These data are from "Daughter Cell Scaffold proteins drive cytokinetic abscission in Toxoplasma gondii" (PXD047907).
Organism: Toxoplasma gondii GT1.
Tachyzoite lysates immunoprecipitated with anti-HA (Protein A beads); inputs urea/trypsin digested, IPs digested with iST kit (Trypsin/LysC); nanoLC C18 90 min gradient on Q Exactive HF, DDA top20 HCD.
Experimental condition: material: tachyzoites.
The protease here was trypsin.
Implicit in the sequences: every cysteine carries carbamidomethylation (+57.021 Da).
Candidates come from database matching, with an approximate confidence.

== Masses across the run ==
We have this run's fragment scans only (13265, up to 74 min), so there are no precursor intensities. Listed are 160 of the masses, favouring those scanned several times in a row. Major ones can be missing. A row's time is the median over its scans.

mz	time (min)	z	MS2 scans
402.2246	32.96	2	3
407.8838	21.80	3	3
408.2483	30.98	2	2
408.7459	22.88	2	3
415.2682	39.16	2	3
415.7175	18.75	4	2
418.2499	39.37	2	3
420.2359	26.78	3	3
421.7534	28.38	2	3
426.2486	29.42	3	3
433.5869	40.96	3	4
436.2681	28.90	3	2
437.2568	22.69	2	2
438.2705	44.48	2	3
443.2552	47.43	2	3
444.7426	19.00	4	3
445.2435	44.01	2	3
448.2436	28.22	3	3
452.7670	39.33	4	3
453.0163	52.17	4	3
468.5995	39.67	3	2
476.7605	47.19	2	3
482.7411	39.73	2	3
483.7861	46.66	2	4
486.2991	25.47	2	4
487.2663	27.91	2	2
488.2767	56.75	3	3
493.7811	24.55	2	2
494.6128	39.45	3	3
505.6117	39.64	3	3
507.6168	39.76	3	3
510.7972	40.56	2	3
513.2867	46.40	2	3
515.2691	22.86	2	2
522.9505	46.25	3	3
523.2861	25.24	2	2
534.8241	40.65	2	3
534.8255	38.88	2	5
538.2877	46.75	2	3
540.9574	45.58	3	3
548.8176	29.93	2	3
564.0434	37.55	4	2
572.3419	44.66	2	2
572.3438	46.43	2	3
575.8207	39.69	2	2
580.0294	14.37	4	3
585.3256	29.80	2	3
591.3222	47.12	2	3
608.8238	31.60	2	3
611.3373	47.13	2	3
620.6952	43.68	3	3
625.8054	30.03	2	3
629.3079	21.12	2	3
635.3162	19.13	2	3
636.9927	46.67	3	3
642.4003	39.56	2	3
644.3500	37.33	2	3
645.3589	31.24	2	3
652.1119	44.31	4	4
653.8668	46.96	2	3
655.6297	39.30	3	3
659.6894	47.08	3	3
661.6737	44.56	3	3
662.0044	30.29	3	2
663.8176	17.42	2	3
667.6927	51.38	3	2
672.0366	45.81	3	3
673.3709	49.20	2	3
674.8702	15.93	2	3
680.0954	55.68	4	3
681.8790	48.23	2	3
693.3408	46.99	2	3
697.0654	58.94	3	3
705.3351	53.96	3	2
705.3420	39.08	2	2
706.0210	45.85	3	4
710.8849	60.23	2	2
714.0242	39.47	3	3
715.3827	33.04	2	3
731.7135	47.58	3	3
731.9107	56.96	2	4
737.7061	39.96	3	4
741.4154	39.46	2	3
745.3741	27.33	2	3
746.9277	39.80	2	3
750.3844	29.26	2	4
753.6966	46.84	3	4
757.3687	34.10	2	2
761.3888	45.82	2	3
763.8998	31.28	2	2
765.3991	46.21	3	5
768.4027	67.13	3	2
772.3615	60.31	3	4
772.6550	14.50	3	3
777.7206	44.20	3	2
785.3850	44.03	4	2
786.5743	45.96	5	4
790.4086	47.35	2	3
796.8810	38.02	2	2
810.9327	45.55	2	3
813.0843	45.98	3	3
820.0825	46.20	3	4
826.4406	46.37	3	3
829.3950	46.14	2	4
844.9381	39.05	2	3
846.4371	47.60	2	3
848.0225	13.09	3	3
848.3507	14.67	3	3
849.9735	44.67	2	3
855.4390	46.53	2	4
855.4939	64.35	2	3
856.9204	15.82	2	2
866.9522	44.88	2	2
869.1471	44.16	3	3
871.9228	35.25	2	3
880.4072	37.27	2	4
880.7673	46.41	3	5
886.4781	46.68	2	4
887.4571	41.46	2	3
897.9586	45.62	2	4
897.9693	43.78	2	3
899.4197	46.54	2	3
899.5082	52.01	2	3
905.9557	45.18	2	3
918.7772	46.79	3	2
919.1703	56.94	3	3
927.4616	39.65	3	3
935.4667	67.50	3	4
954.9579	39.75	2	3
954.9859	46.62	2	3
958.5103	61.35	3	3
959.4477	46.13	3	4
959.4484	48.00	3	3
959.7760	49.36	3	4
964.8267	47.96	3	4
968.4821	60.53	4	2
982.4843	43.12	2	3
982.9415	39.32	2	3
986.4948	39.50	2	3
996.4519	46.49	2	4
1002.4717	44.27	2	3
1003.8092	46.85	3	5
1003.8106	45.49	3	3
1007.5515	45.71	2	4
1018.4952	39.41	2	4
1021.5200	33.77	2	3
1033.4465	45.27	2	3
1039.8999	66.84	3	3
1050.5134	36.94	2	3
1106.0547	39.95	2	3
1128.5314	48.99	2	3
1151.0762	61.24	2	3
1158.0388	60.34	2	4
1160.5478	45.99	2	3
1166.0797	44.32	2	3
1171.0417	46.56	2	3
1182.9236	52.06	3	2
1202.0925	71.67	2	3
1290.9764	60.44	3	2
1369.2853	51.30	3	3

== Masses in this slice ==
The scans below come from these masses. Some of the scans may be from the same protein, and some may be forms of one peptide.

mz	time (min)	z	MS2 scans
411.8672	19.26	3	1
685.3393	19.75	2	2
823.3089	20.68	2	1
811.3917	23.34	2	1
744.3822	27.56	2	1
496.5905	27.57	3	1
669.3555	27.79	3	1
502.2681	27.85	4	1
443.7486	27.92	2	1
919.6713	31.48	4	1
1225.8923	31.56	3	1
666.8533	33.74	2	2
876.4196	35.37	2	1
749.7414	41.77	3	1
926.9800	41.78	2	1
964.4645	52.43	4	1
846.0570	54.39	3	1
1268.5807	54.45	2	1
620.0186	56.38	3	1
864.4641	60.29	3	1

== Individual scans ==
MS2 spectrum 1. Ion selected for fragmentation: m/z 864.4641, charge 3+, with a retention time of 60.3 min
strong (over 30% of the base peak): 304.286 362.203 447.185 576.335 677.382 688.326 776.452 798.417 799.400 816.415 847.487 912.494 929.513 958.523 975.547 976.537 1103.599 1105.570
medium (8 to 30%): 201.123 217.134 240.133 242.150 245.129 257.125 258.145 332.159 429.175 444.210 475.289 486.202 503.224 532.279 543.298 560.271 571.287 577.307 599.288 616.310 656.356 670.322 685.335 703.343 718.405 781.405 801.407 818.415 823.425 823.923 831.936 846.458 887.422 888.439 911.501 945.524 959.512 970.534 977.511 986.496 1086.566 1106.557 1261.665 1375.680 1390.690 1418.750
Hits:
- IGMSNISLLPFSDLQQAVTTISQK 0.99
Interpreted peaks:
362.20  y3
475.29  y4
576.34  y5
677.38  y6
776.45  y7
847.49  y8
975.55  y9
1103.60  y10
1418.75  y13
831.94  y15^2
503.22  b5
616.31  b6
703.34  b7
929.51  b9
1375.68  b13
258.15  y2-NH3
958.52  y9-NH3
1086.57  y10-NH3
543.30  y10-H2O^2
823.43  y15-NH3^2
486.20  b5-NH3
599.29  b6-NH3
685.34  b7-H2O
798.42  b8-H2O
799.40  b8-NH3
911.50  b9-H2O
912.49  b9-NH3
201.12  IS internal
217.13  PF-CO internal
242.15  LQ internal
245.13  PF internal
257.13  QQ internal
332.16  PFS internal
444.21  SDLQ internal
447.19  PFSD internal
560.27  PFSDL internal
688.33  PFSDLQ internal
823.92  y15-NH3^2 isotope

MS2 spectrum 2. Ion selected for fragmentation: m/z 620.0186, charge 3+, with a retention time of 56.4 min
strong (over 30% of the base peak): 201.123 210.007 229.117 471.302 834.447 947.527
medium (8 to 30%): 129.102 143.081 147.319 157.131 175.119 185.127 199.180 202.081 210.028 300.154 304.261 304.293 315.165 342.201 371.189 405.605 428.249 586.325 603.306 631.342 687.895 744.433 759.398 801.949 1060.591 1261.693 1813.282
Hits:
- AALDLLSNLLTFDPAKR 0.99
Interpreted peaks:
175.12  y1
471.30  y4
586.33  y5
834.45  y7
947.53  y8
1261.69  y11
631.34  y11^2
687.90  y12^2
744.43  y13^2
801.95  y14^2
143.08  b2
371.19  b4
157.13  AL-CO internal
185.13  AL internal
201.12  LS internal
202.08  SN internal
229.12  LD internal
300.15  ALD internal
315.17  LSN internal
342.20  LDL internal
428.25  LLSN internal

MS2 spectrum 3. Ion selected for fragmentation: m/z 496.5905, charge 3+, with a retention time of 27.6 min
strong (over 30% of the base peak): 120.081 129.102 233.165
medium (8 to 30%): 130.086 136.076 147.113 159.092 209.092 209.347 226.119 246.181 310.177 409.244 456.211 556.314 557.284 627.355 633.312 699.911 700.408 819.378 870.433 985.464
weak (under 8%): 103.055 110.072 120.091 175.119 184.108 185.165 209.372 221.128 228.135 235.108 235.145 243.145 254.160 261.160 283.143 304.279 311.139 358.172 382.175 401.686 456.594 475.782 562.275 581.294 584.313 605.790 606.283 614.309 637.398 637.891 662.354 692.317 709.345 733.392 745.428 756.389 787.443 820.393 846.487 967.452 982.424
Hits:
- FINKDNEAFYVK 0.99
Interpreted peaks:
147.11  y1
246.18  y2
409.24  y3
556.31  y4
627.36  y5
756.39  y6
870.43  y7
985.46  y8
557.28  y9^2
614.31  y10^2
261.16  b2
129.10  y1-H2O
130.09  y1-NH3
967.45  y8-H2O
605.79  y10-NH3^2
358.17  b3-NH3
233.17  a2
228.14  IN internal
243.15  NK internal
283.14  FY-CO internal
311.14  FY internal
382.18  AFY internal
120.08  imm F
136.08  imm Y

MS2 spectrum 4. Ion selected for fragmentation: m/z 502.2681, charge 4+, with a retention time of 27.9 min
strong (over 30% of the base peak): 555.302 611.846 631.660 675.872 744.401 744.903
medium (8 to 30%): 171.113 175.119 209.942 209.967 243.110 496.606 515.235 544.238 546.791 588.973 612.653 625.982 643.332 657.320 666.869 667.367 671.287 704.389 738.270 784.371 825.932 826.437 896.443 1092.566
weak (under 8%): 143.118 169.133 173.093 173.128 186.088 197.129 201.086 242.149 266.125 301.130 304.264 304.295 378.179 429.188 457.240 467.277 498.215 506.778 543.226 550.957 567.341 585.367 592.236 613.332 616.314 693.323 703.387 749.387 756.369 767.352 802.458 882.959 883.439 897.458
Hits:
- LGANYHQIPVNRPWNAR 0.99
Interpreted peaks:
175.12  y1
643.33  y5
457.24  y7^2
506.78  y8^2
555.30  y9^2
611.85  y10^2
675.87  y11^2
744.40  y12^2
496.61  y12^3
825.93  y13^2
550.96  y13^3
882.96  y14^2
588.97  y14^3
612.65  y15^3
631.66  y16^3
171.11  b2
242.15  b3
784.37  b7
897.46  b8
896.44  y7-NH3
1092.57  y9-NH3
546.79  y9-NH3^2
667.37  y11-NH3^2
767.35  b7-NH3
143.12  a2
169.13  PV-CO internal
186.09  AN internal
197.13  PV internal
243.11  GAN internal
266.13  HQ internal
301.13  YH internal
429.19  YHQ internal
744.90  y12^2 isotope
826.44  y13^2 isotope

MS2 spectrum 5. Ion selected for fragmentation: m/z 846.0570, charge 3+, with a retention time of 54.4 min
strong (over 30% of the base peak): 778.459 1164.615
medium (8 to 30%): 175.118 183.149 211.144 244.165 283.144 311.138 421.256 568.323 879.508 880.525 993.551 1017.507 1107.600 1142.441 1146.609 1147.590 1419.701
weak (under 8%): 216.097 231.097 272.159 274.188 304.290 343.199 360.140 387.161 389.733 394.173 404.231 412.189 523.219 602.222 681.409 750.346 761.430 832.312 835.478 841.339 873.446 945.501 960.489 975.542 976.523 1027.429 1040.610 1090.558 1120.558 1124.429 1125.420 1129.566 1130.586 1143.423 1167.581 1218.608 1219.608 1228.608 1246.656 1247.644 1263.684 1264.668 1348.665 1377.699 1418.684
Hits:
- FYTEEGNWDMVGNNTPIFFVR 0.99
Interpreted peaks:
175.12  y1
274.19  y2
421.26  y3
568.32  y4
681.41  y5
778.46  y6
389.73  y6^2
879.51  y7
993.55  y8
1107.60  y9
1164.62  y10
1263.68  y11
311.14  b2
412.19  b3
841.34  b7
1142.44  b9
404.23  y3-NH3
761.43  y6-NH3
975.54  y8-H2O
976.52  y8-NH3
1090.56  y9-NH3
1146.61  y10-H2O
1147.59  y10-NH3
1246.66  y11-NH3
1377.70  y12-NH3
394.17  b3-H2O
523.22  b4-H2O
1124.43  b9-H2O
1125.42  b9-NH3
283.14  a2
183.15  PI-CO internal
211.14  PI internal
216.10  NT internal
231.10  TE internal
360.14  TEE internal
387.16  GNNT internal

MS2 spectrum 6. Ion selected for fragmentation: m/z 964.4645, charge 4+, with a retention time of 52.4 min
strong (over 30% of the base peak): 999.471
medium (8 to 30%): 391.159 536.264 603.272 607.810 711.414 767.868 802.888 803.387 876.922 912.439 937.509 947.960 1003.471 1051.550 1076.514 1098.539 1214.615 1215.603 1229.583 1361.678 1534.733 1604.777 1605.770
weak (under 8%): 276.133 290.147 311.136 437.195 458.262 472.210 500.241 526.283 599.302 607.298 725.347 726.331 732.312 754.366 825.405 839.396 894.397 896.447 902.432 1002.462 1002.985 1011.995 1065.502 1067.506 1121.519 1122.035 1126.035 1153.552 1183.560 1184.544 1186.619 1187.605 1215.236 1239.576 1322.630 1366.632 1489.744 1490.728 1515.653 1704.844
Hits:
- LVLDRNPENYFQDVEQAAFAPAHMVPGIEPSEDR 0.99
Interpreted peaks:
290.15  y2
603.27  y5
732.31  y6
902.43  y8
999.47  y9
500.24  y9^2
1098.54  y10
1229.58  y11
1366.63  y12
1534.73  y14
767.87  y14^2
1605.77  y15
803.39  y15^2
876.92  y16^2
912.44  y17^2
947.96  y18^2
1012.00  y19^2
1076.51  y20^2
1126.04  y21^2
1183.56  y22^2
711.41  b6
937.51  b8
1051.55  b9
526.28  b9^2
1214.62  b10
607.81  b10^2
1361.68  b11
1489.74  b12
1604.78  b13
802.89  b13^2
1002.99  y19-H2O^2
1003.47  y19-NH3^2
1067.51  y20-H2O^2
599.30  b10-NH3^2
1186.62  a10
276.13  FQ internal
311.14  YF internal
391.16  FQD internal
437.20  PAHM internal
536.26  PAHMV internal

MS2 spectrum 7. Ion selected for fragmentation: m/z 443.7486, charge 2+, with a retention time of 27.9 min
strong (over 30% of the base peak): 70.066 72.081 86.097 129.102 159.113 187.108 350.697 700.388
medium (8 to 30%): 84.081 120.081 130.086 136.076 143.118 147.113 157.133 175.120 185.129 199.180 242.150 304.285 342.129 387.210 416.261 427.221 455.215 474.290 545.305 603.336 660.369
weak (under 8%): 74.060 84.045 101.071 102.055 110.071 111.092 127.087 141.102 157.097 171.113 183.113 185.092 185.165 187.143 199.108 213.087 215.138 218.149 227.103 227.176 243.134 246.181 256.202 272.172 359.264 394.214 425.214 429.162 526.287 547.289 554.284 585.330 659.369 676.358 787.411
Hits:
- VSPEDIVK 0.99
Interpreted peaks:
147.11  y1
246.18  y2
359.26  y3
474.29  y4
603.34  y5
700.39  y6
350.70  y6^2
394.21  y7^2
187.11  b2
129.10  y1-H2O
130.09  y1-NH3
585.33  y5-H2O
159.11  a2
157.10  SP-CO internal
185.09  SP internal
199.11  PE-CO internal
227.10  PE internal
342.13  PED internal
429.16  SPED internal
455.22  PEDI internal
554.28  PEDIV internal
70.07  imm P
72.08  imm V
84.05  imm E-H2O
84.08  imm K-NH3
86.10  imm L/I
102.06  imm E

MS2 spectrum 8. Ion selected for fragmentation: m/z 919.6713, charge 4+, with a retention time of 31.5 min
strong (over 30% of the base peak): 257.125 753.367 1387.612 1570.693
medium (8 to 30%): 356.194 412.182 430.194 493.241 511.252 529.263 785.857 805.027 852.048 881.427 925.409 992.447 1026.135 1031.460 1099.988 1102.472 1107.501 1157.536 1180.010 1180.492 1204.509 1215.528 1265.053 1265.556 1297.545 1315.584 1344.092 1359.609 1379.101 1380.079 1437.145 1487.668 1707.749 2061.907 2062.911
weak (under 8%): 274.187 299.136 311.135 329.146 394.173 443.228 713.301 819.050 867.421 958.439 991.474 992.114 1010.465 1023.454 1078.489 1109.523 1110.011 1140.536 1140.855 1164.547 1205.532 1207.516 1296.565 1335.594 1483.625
Hits:
- NAAVSGTTTVSGTVACHPQEHPNSDFEQPGNFYR 0.99
Interpreted peaks:
753.37  y6
881.43  y7
1010.47  y8
1157.54  y9
1359.61  y11
1570.69  y13
785.86  y13^2
1707.75  y14
2061.91  y17
1031.46  y17^2
1099.99  y18^2
1180.01  y19^2
1215.53  y20^2
1265.05  y21^2
1315.58  y22^2
1344.09  y23^2
1387.61  y24^2
925.41  y24^3
1437.15  y25^2
958.44  y25^3
1487.67  y26^2
992.11  y26^3
1078.49  y29^3
1107.50  y30^3
1140.54  y31^3
257.13  b3
356.19  b4
443.23  b5
992.45  y8-H2O
1335.59  y23-NH3^2
1379.10  y24-NH3^2
299.14  PNS internal
412.18  EQPG internal
1265.56  y21^2 isotope
2062.91  y17 isotope

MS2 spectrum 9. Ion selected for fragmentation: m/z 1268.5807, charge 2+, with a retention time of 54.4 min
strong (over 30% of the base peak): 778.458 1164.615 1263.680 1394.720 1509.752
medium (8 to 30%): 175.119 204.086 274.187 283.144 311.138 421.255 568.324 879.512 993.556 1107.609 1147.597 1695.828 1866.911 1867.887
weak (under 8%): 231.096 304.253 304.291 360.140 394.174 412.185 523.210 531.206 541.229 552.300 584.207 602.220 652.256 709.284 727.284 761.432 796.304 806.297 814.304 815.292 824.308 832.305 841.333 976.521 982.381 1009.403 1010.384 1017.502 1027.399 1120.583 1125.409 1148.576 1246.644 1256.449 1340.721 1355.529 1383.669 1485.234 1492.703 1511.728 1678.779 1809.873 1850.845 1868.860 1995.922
Same neutral mass as scan 5, at another charge and at about the same time. Shared peaks include that scan's y2, y3, y4, y6, y7, y8, y10 and y11.
Hits:
- FYTEEGNWDMVGNNTPIFFVR 0.99
Interpreted peaks:
175.12  y1
274.19  y2
421.26  y3
568.32  y4
778.46  y6
879.51  y7
993.56  y8
1164.62  y10
1263.68  y11
1394.72  y12
1509.75  y13
1695.83  y14
1809.87  y15
1866.91  y16
1995.92  y17
311.14  b2
412.19  b3
541.23  b4
727.28  b6
841.33  b7
761.43  y6-NH3
976.52  y8-NH3
1147.60  y10-NH3
1246.64  y11-NH3
394.17  b3-H2O
523.21  b4-H2O
652.26  b5-H2O
709.28  b6-H2O
824.31  b7-NH3
1009.40  b8-H2O
1010.38  b8-NH3
1125.41  b9-NH3
1256.45  b10-NH3
1355.53  b11-NH3
283.14  a2
231.10  TE internal
360.14  TEE internal

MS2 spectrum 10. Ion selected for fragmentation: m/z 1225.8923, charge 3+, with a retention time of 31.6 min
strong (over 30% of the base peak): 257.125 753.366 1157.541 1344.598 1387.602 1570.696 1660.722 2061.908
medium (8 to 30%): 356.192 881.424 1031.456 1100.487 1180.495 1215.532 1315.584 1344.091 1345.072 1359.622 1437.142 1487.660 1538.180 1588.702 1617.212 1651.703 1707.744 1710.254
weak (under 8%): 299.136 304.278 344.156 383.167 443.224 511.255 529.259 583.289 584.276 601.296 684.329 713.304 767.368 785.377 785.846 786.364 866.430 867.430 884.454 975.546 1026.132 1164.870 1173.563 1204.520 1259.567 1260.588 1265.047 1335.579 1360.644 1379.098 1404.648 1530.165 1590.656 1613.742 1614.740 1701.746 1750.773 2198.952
Same neutral mass as scan 8, in a different charge state and at about the same time. Recurring here: that scan's y17^2, y20^2, y21^2, y22^2, y23^2, y24^2, y25^2 and y26^2.
Hits:
- NAAVSGTTTVSGTVACHPQEHPNSDFEQPGNFYR 0.99
Interpreted peaks:
753.37  y6
881.42  y7
1157.54  y9
1359.62  y11
1570.70  y13
785.85  y13^2
1707.74  y14
2061.91  y17
1031.46  y17^2
2198.95  y18
1215.53  y20^2
1265.05  y21^2
1315.58  y22^2
1344.09  y23^2
1387.60  y24^2
1437.14  y25^2
1487.66  y26^2
1538.18  y27^2
1588.70  y28^2
1617.21  y29^2
1660.72  y30^2
1710.25  y31^2
257.13  b3
356.19  b4
443.22  b5
601.30  b7
1614.74  b17
1335.58  y23-NH3^2
1379.10  y24-NH3^2
1651.70  y30-H2O^2
1701.75  y31-NH3^2
583.29  b7-H2O
584.28  b7-NH3
684.33  b8-H2O
785.38  b9-H2O
786.36  b9-NH3
884.45  b10-H2O
1530.17  b30-H2O^2
299.14  PNS internal
1344.60  y23^2 isotope

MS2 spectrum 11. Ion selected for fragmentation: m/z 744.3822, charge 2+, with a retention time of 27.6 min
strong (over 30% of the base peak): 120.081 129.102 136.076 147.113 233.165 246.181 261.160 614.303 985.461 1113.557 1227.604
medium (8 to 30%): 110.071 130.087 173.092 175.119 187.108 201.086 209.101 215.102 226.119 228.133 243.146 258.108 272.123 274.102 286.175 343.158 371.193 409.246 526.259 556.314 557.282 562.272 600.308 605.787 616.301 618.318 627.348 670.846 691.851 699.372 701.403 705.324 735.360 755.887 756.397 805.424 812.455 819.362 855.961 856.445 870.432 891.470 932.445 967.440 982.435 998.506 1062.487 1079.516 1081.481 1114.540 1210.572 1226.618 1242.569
The same neutral mass as scan 3, at another charge and at about the same time. Shared peaks include that scan's y3, y4, y5, y6, y7, y8, y9^2 and y10^2.
Hits:
- FINKDNEAFYVK 0.99
Interpreted peaks:
147.11  y1
246.18  y2
409.25  y3
556.31  y4
627.35  y5
756.40  y6
870.43  y7
985.46  y8
1113.56  y9
557.28  y9^2
1227.60  y10
614.30  y10^2
670.85  y11^2
261.16  b2
618.32  b5
932.45  b8
1079.52  b9
1242.57  b10
129.10  y1-H2O
130.09  y1-NH3
1210.57  y10-NH3
605.79  y10-NH3^2
243.15  b2-H2O
600.31  b5-H2O
1062.49  b9-NH3
233.17  a2
173.09  EA-CO internal
201.09  EA internal
228.13  IN internal
120.08  imm F
136.08  imm Y

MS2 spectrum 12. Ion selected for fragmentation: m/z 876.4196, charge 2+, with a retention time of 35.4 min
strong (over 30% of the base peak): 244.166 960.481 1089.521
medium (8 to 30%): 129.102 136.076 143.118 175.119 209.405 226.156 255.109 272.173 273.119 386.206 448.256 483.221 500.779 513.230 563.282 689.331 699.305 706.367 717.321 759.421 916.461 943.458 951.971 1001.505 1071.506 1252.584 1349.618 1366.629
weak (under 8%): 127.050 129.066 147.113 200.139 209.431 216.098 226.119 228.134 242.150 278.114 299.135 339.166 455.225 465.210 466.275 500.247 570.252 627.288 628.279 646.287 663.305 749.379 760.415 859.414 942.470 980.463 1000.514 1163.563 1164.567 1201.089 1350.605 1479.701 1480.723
Hits:
- GSQLNYEPNSVDGFPK 0.99
Interpreted peaks:
147.11  y1
244.17  y2
448.26  y4
563.28  y5
749.38  y7
960.48  y9
1089.52  y10
1252.58  y11
1366.63  y12
1479.70  y13
273.12  b3
386.21  b4
500.25  b5
663.31  b6
129.10  y1-H2O
226.16  y2-H2O
942.47  y9-H2O
943.46  y9-NH3
1071.51  y10-H2O
127.05  b2-H2O
255.11  b3-H2O
483.22  b5-NH3
646.29  b6-NH3
200.14  LN-CO internal
216.10  SQ internal
228.13  LN internal
242.15  QL internal
278.11  NY internal
299.14  PNS internal
513.23  PNSVD internal
570.25  PNSVDG internal
136.08  imm Y

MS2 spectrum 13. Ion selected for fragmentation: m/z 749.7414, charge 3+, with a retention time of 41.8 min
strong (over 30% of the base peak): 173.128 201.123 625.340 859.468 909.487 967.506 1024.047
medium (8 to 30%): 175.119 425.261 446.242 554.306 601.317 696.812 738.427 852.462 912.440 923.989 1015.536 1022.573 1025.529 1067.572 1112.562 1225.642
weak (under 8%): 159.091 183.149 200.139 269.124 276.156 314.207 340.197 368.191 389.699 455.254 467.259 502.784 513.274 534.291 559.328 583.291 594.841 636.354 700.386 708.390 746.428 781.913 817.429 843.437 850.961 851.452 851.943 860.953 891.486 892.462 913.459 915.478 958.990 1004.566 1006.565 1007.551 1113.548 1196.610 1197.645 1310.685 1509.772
Hits:
- TVLSEPEREALIGNIAEHLR 0.99
Interpreted peaks:
175.12  y1
425.26  y3
554.31  y4
625.34  y5
738.43  y6
852.46  y7
909.49  y8
1022.57  y9
746.43  y13^2
859.47  y15^2
923.99  y16^2
967.51  y17^2
1024.05  y18^2
201.12  b2
314.21  b3
1112.56  b10
1225.64  b11
891.49  y8-H2O
892.46  y8-NH3
446.24  y8-H2O^2
1004.57  y9-H2O
502.78  y9-H2O^2
559.33  y10-H2O^2
594.84  y11-H2O^2
850.96  y15-NH3^2
915.48  y16-NH3^2
958.99  y17-NH3^2
1015.54  y18-NH3^2
173.13  a2
1197.65  a11

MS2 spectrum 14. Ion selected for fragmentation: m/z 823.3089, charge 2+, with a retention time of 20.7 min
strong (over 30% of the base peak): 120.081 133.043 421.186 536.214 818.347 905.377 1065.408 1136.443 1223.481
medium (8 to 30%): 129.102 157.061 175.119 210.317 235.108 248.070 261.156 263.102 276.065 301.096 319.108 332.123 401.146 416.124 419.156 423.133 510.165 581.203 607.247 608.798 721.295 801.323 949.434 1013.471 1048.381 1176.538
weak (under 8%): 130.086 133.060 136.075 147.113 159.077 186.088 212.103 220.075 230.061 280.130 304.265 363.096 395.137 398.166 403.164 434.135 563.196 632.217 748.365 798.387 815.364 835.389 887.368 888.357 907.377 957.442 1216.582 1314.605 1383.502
Hits:
- FDCSACSPNADCNK 0.99
Interpreted peaks:
147.11  y1
261.16  y2
421.19  y3
536.21  y4
607.25  y5
721.30  y6
818.35  y7
905.38  y8
1065.41  y9
1136.44  y10
1223.48  y11
1383.50  y12
263.10  b2
423.13  b3
510.17  b4
581.20  b5
129.10  y1-H2O
130.09  y1-NH3
801.32  y7-NH3
887.37  y8-H2O
888.36  y8-NH3
1048.38  y9-NH3
563.20  b5-H2O
235.11  a2
395.14  a3
159.08  SA internal
186.09  NA internal
212.10  PN internal
220.08  CS-CO internal
230.06  CS-H2O internal
248.07  CS internal
276.07  DC internal
301.10  CSA-H2O internal
319.11  CSA internal
363.10  DCS internal
398.17  PNAD internal
434.14  DCSA internal
120.08  imm F
133.04  imm C(cam)

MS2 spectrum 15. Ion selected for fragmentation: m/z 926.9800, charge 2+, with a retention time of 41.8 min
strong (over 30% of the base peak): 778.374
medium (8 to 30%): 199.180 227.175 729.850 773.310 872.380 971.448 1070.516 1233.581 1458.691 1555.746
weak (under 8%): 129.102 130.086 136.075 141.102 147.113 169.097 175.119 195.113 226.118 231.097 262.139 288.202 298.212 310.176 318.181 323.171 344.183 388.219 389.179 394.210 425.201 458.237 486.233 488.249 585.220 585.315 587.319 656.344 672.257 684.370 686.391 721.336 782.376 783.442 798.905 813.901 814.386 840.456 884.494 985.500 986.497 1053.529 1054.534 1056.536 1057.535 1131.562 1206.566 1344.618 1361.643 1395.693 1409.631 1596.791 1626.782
Hits:
- LIAPPQYVVVTSCYDK 0.99
Interpreted peaks:
147.11  y1
262.14  y2
425.20  y3
773.31  y6
872.38  y7
971.45  y8
486.23  y8^2
1070.52  y9
1233.58  y10
1361.64  y11
1458.69  y12
729.85  y12^2
1555.75  y13
778.37  y13^2
1626.78  y14
813.90  y14^2
227.18  b2
298.21  b3
783.44  b7
129.10  y1-H2O
130.09  y1-NH3
1344.62  y11-NH3
721.34  y12-NH3^2
199.18  a2
141.10  AP-CO internal
169.10  AP internal
195.11  PP internal
226.12  PQ internal
323.17  PPQ internal
389.18  PQY internal
394.21  APPQ internal
488.25  PQYV internal
587.32  PQYVV internal
684.37  PPQYVV internal
686.39  PQYVVV internal
136.08  imm Y

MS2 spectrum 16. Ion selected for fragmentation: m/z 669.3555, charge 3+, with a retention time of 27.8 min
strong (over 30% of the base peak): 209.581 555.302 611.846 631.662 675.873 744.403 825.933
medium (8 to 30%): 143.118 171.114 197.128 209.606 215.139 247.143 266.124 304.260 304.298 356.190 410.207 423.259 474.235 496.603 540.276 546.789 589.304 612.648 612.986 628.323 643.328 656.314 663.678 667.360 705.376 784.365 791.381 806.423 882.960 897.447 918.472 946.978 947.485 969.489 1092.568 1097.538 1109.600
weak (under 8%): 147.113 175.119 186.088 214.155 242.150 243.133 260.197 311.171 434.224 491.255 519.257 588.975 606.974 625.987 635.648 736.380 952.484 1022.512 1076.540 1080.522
Same neutral mass as scan 4, in a different charge state and at about the same time. The peaks in common include scan 4's y10^2, y11^2, y12^2, y13^2, y14^2, y14^3, y15^3 and y16^3.
Hits:
- LGANYHQIPVNRPWNAR 0.99
Interpreted peaks:
175.12  y1
643.33  y5
1109.60  y9
555.30  y9^2
611.85  y10^2
675.87  y11^2
744.40  y12^2
825.93  y13^2
882.96  y14^2
588.98  y14^3
918.47  y15^2
612.65  y15^3
946.98  y16^2
631.66  y16^3
171.11  b2
242.15  b3
356.19  b4
519.26  b5
656.31  b6
784.37  b7
897.45  b8
1092.57  y9-NH3
546.79  y9-NH3^2
667.36  y11-NH3^2
1076.54  b10-NH3
143.12  a2
214.16  a3
628.32  a6
663.68  parent-NH3^3
186.09  AN internal
197.13  PV internal
266.12  HQ internal
311.17  PVN internal
612.99  y15^3 isotope
947.49  y16^2 isotope

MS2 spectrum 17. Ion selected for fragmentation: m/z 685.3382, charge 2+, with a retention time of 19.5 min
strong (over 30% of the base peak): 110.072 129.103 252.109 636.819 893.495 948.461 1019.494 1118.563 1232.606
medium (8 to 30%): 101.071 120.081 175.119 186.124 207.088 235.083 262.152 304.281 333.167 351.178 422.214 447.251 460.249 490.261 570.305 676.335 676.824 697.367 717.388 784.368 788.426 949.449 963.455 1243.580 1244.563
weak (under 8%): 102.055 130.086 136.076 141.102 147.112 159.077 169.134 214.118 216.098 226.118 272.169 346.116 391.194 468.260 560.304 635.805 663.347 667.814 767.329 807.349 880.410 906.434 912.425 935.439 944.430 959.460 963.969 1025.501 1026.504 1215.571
Hits:
- HNVACANIVESR 0.99
Interpreted peaks:
175.12  y1
262.15  y2
391.19  y3
490.26  y4
717.39  y6
788.43  y7
948.46  y8
1019.49  y9
1118.56  y10
1232.61  y11
252.11  b2
351.18  b3
422.21  b4
767.33  b7
880.41  b8
1215.57  y11-NH3
235.08  b2-NH3
333.17  b3-H2O
676.34  parent-H2O^2
676.82  parent-NH3^2
186.12  NV-CO internal
214.12  NV internal
346.12  CAN internal
102.06  imm E
110.07  imm H

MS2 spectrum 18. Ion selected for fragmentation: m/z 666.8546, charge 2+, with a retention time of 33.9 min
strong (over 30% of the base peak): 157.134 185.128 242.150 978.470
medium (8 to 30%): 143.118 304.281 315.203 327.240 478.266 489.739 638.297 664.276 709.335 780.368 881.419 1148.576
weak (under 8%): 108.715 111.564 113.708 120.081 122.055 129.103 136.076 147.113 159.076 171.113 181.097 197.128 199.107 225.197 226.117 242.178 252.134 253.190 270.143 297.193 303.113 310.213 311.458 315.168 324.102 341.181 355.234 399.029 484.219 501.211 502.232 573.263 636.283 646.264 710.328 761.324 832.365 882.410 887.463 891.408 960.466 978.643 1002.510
Hits:
- AIGLPTAACYPAK 0.99
Interpreted peaks:
147.11  y1
315.20  y3
478.27  y4
638.30  y5
709.34  y6
780.37  y7
881.42  y8
978.47  y9
489.74  y9^2
1148.58  y11
185.13  b2
242.15  b3
355.23  b4
129.10  y1-H2O
297.19  y3-H2O
960.47  y9-H2O
157.13  a2
327.24  a4
143.12  IG-CO internal
171.11  IG internal
181.10  PT-H2O internal
199.11  PT internal
252.13  PTA-H2O internal
270.14  PTA internal
303.11  AAC internal
324.10  CY internal
341.18  PTAA internal
501.21  PTAAC internal
664.28  PTAACY internal
136.08  imm Y

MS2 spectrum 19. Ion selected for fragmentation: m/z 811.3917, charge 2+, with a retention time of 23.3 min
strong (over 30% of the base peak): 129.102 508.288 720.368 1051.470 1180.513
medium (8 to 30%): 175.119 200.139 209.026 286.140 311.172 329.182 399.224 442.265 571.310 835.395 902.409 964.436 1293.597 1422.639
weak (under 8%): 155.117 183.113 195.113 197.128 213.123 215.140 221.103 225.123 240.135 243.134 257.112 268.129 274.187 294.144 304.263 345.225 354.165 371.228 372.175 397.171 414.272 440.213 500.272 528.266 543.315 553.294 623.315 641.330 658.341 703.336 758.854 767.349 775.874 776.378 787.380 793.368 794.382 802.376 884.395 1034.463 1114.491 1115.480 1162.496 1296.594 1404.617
Hits:
- AKELESEDPDYAVR 0.99
Interpreted peaks:
175.12  y1
274.19  y2
345.23  y3
508.29  y4
623.32  y5
720.37  y6
835.40  y7
964.44  y8
1051.47  y9
1180.51  y10
1293.60  y11
1422.64  y12
775.87  y13^2
200.14  b2
329.18  b3
442.27  b4
571.31  b5
658.34  b6
787.38  b7
902.41  b8
1114.49  b10
703.34  y6-NH3
1162.50  y10-H2O
1404.62  y12-H2O
183.11  b2-NH3
311.17  b3-H2O
553.29  b5-H2O
884.40  b8-H2O
414.27  a4
543.32  a5
802.38  parent-H2O^2
215.14  EL-CO internal
225.12  EL-H2O internal
243.13  EL internal
354.17  ELE-H2O internal
371.23  KEL internal
372.18  ELE internal
500.27  KELE internal
776.38  y13^2 isotope

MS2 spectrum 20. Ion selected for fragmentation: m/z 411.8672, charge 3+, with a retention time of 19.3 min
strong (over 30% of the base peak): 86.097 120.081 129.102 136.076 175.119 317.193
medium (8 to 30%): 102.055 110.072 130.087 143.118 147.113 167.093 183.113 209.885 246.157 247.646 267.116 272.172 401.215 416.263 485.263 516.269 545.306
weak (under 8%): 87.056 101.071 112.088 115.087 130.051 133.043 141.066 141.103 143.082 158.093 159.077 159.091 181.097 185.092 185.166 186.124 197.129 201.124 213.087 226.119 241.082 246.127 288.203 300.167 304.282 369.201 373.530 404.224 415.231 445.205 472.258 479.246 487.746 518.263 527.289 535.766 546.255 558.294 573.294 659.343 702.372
Hits: unassigned

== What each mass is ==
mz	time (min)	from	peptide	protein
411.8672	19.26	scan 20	unknown	-
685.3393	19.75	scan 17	HNVACANIVESR	Microneme protein MIC12 (S7UHR6)
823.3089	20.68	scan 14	FDCSACSPNADCNK	Microneme protein MIC12 (S7UHR6)
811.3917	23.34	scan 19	AKELESEDPDYAVR	Peroxisomal catalase (Q9XZD5)
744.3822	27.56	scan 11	FINKDNEAFYVK	Peroxisomal catalase (Q9XZD5)
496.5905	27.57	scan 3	FINKDNEAFYVK	Peroxisomal catalase (Q9XZD5)
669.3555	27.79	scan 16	LGANYHQIPVNRPWNAR	Peroxisomal catalase (Q9XZD5)
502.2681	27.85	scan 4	LGANYHQIPVNRPWNAR	Peroxisomal catalase (Q9XZD5)
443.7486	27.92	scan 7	VSPEDIVK	Eukaryotic translation initiation factor 2 subunit 1 (A0A125YGI2)
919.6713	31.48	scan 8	NAAVSGTTTVSGTVACHPQEHPNSDFEQPGNFYR	Peroxisomal catalase (Q9XZD5)
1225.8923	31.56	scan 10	NAAVSGTTTVSGTVACHPQEHPNSDFEQPGNFYR	Peroxisomal catalase (Q9XZD5)
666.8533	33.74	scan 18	AIGLPTAACYPAK	Peroxisomal catalase (Q9XZD5)
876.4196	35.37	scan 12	GSQLNYEPNSVDGFPK	Peroxisomal catalase (Q9XZD5)
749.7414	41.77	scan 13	TVLSEPEREALIGNIAEHLR	Peroxisomal catalase (Q9XZD5)
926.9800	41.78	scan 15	LIAPPQYVVVTSCYDK	Eukaryotic translation initiation factor 2 subunit 1 (A0A125YGI2)
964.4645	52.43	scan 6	LVLDRNPENYFQDVEQAAFAPAHMVPGIEPSEDR	Peroxisomal catalase (Q9XZD5)
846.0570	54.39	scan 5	FYTEEGNWDMVGNNTPIFFVR	Peroxisomal catalase (Q9XZD5)
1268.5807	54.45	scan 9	FYTEEGNWDMVGNNTPIFFVR	Peroxisomal catalase (Q9XZD5)
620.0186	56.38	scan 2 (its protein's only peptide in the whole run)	AALDLLSNLLTFDPAKR	CMGC kinase, MAPK family (ERK) MAPK-1 (S7UTD9) (rests on one peptide)
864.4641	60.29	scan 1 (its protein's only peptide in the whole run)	IGMSNISLLPFSDLQQAVTTISQK	Dynamitin (S7V0V8) (rests on one peptide)

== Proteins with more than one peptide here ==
- Scans 3, 4, 5, 6, 8, 9, 10, 11, 12, 13, 16, 18 and 19: 9 peptides of Peroxisomal catalase (Q9XZD5). These scans cover residues 125-145, 211-222, 239-252, 305-338, 355-371, 389-404, 408-461 and 489-501 of its 502 residues.
- Scans 7 and 15: 2 peptides of Eukaryotic translation initiation factor 2 subunit 1 (TGGT1_313230, A0A125YGI2). These scans cover residues 109-116 and 241-256 of its 347 residues.
- Scans 14 and 17: 2 peptides of Microneme protein MIC12 (TGGT1_267680, S7UHR6). These scans cover residues 50-61 and 187-200 of its 2161 residues.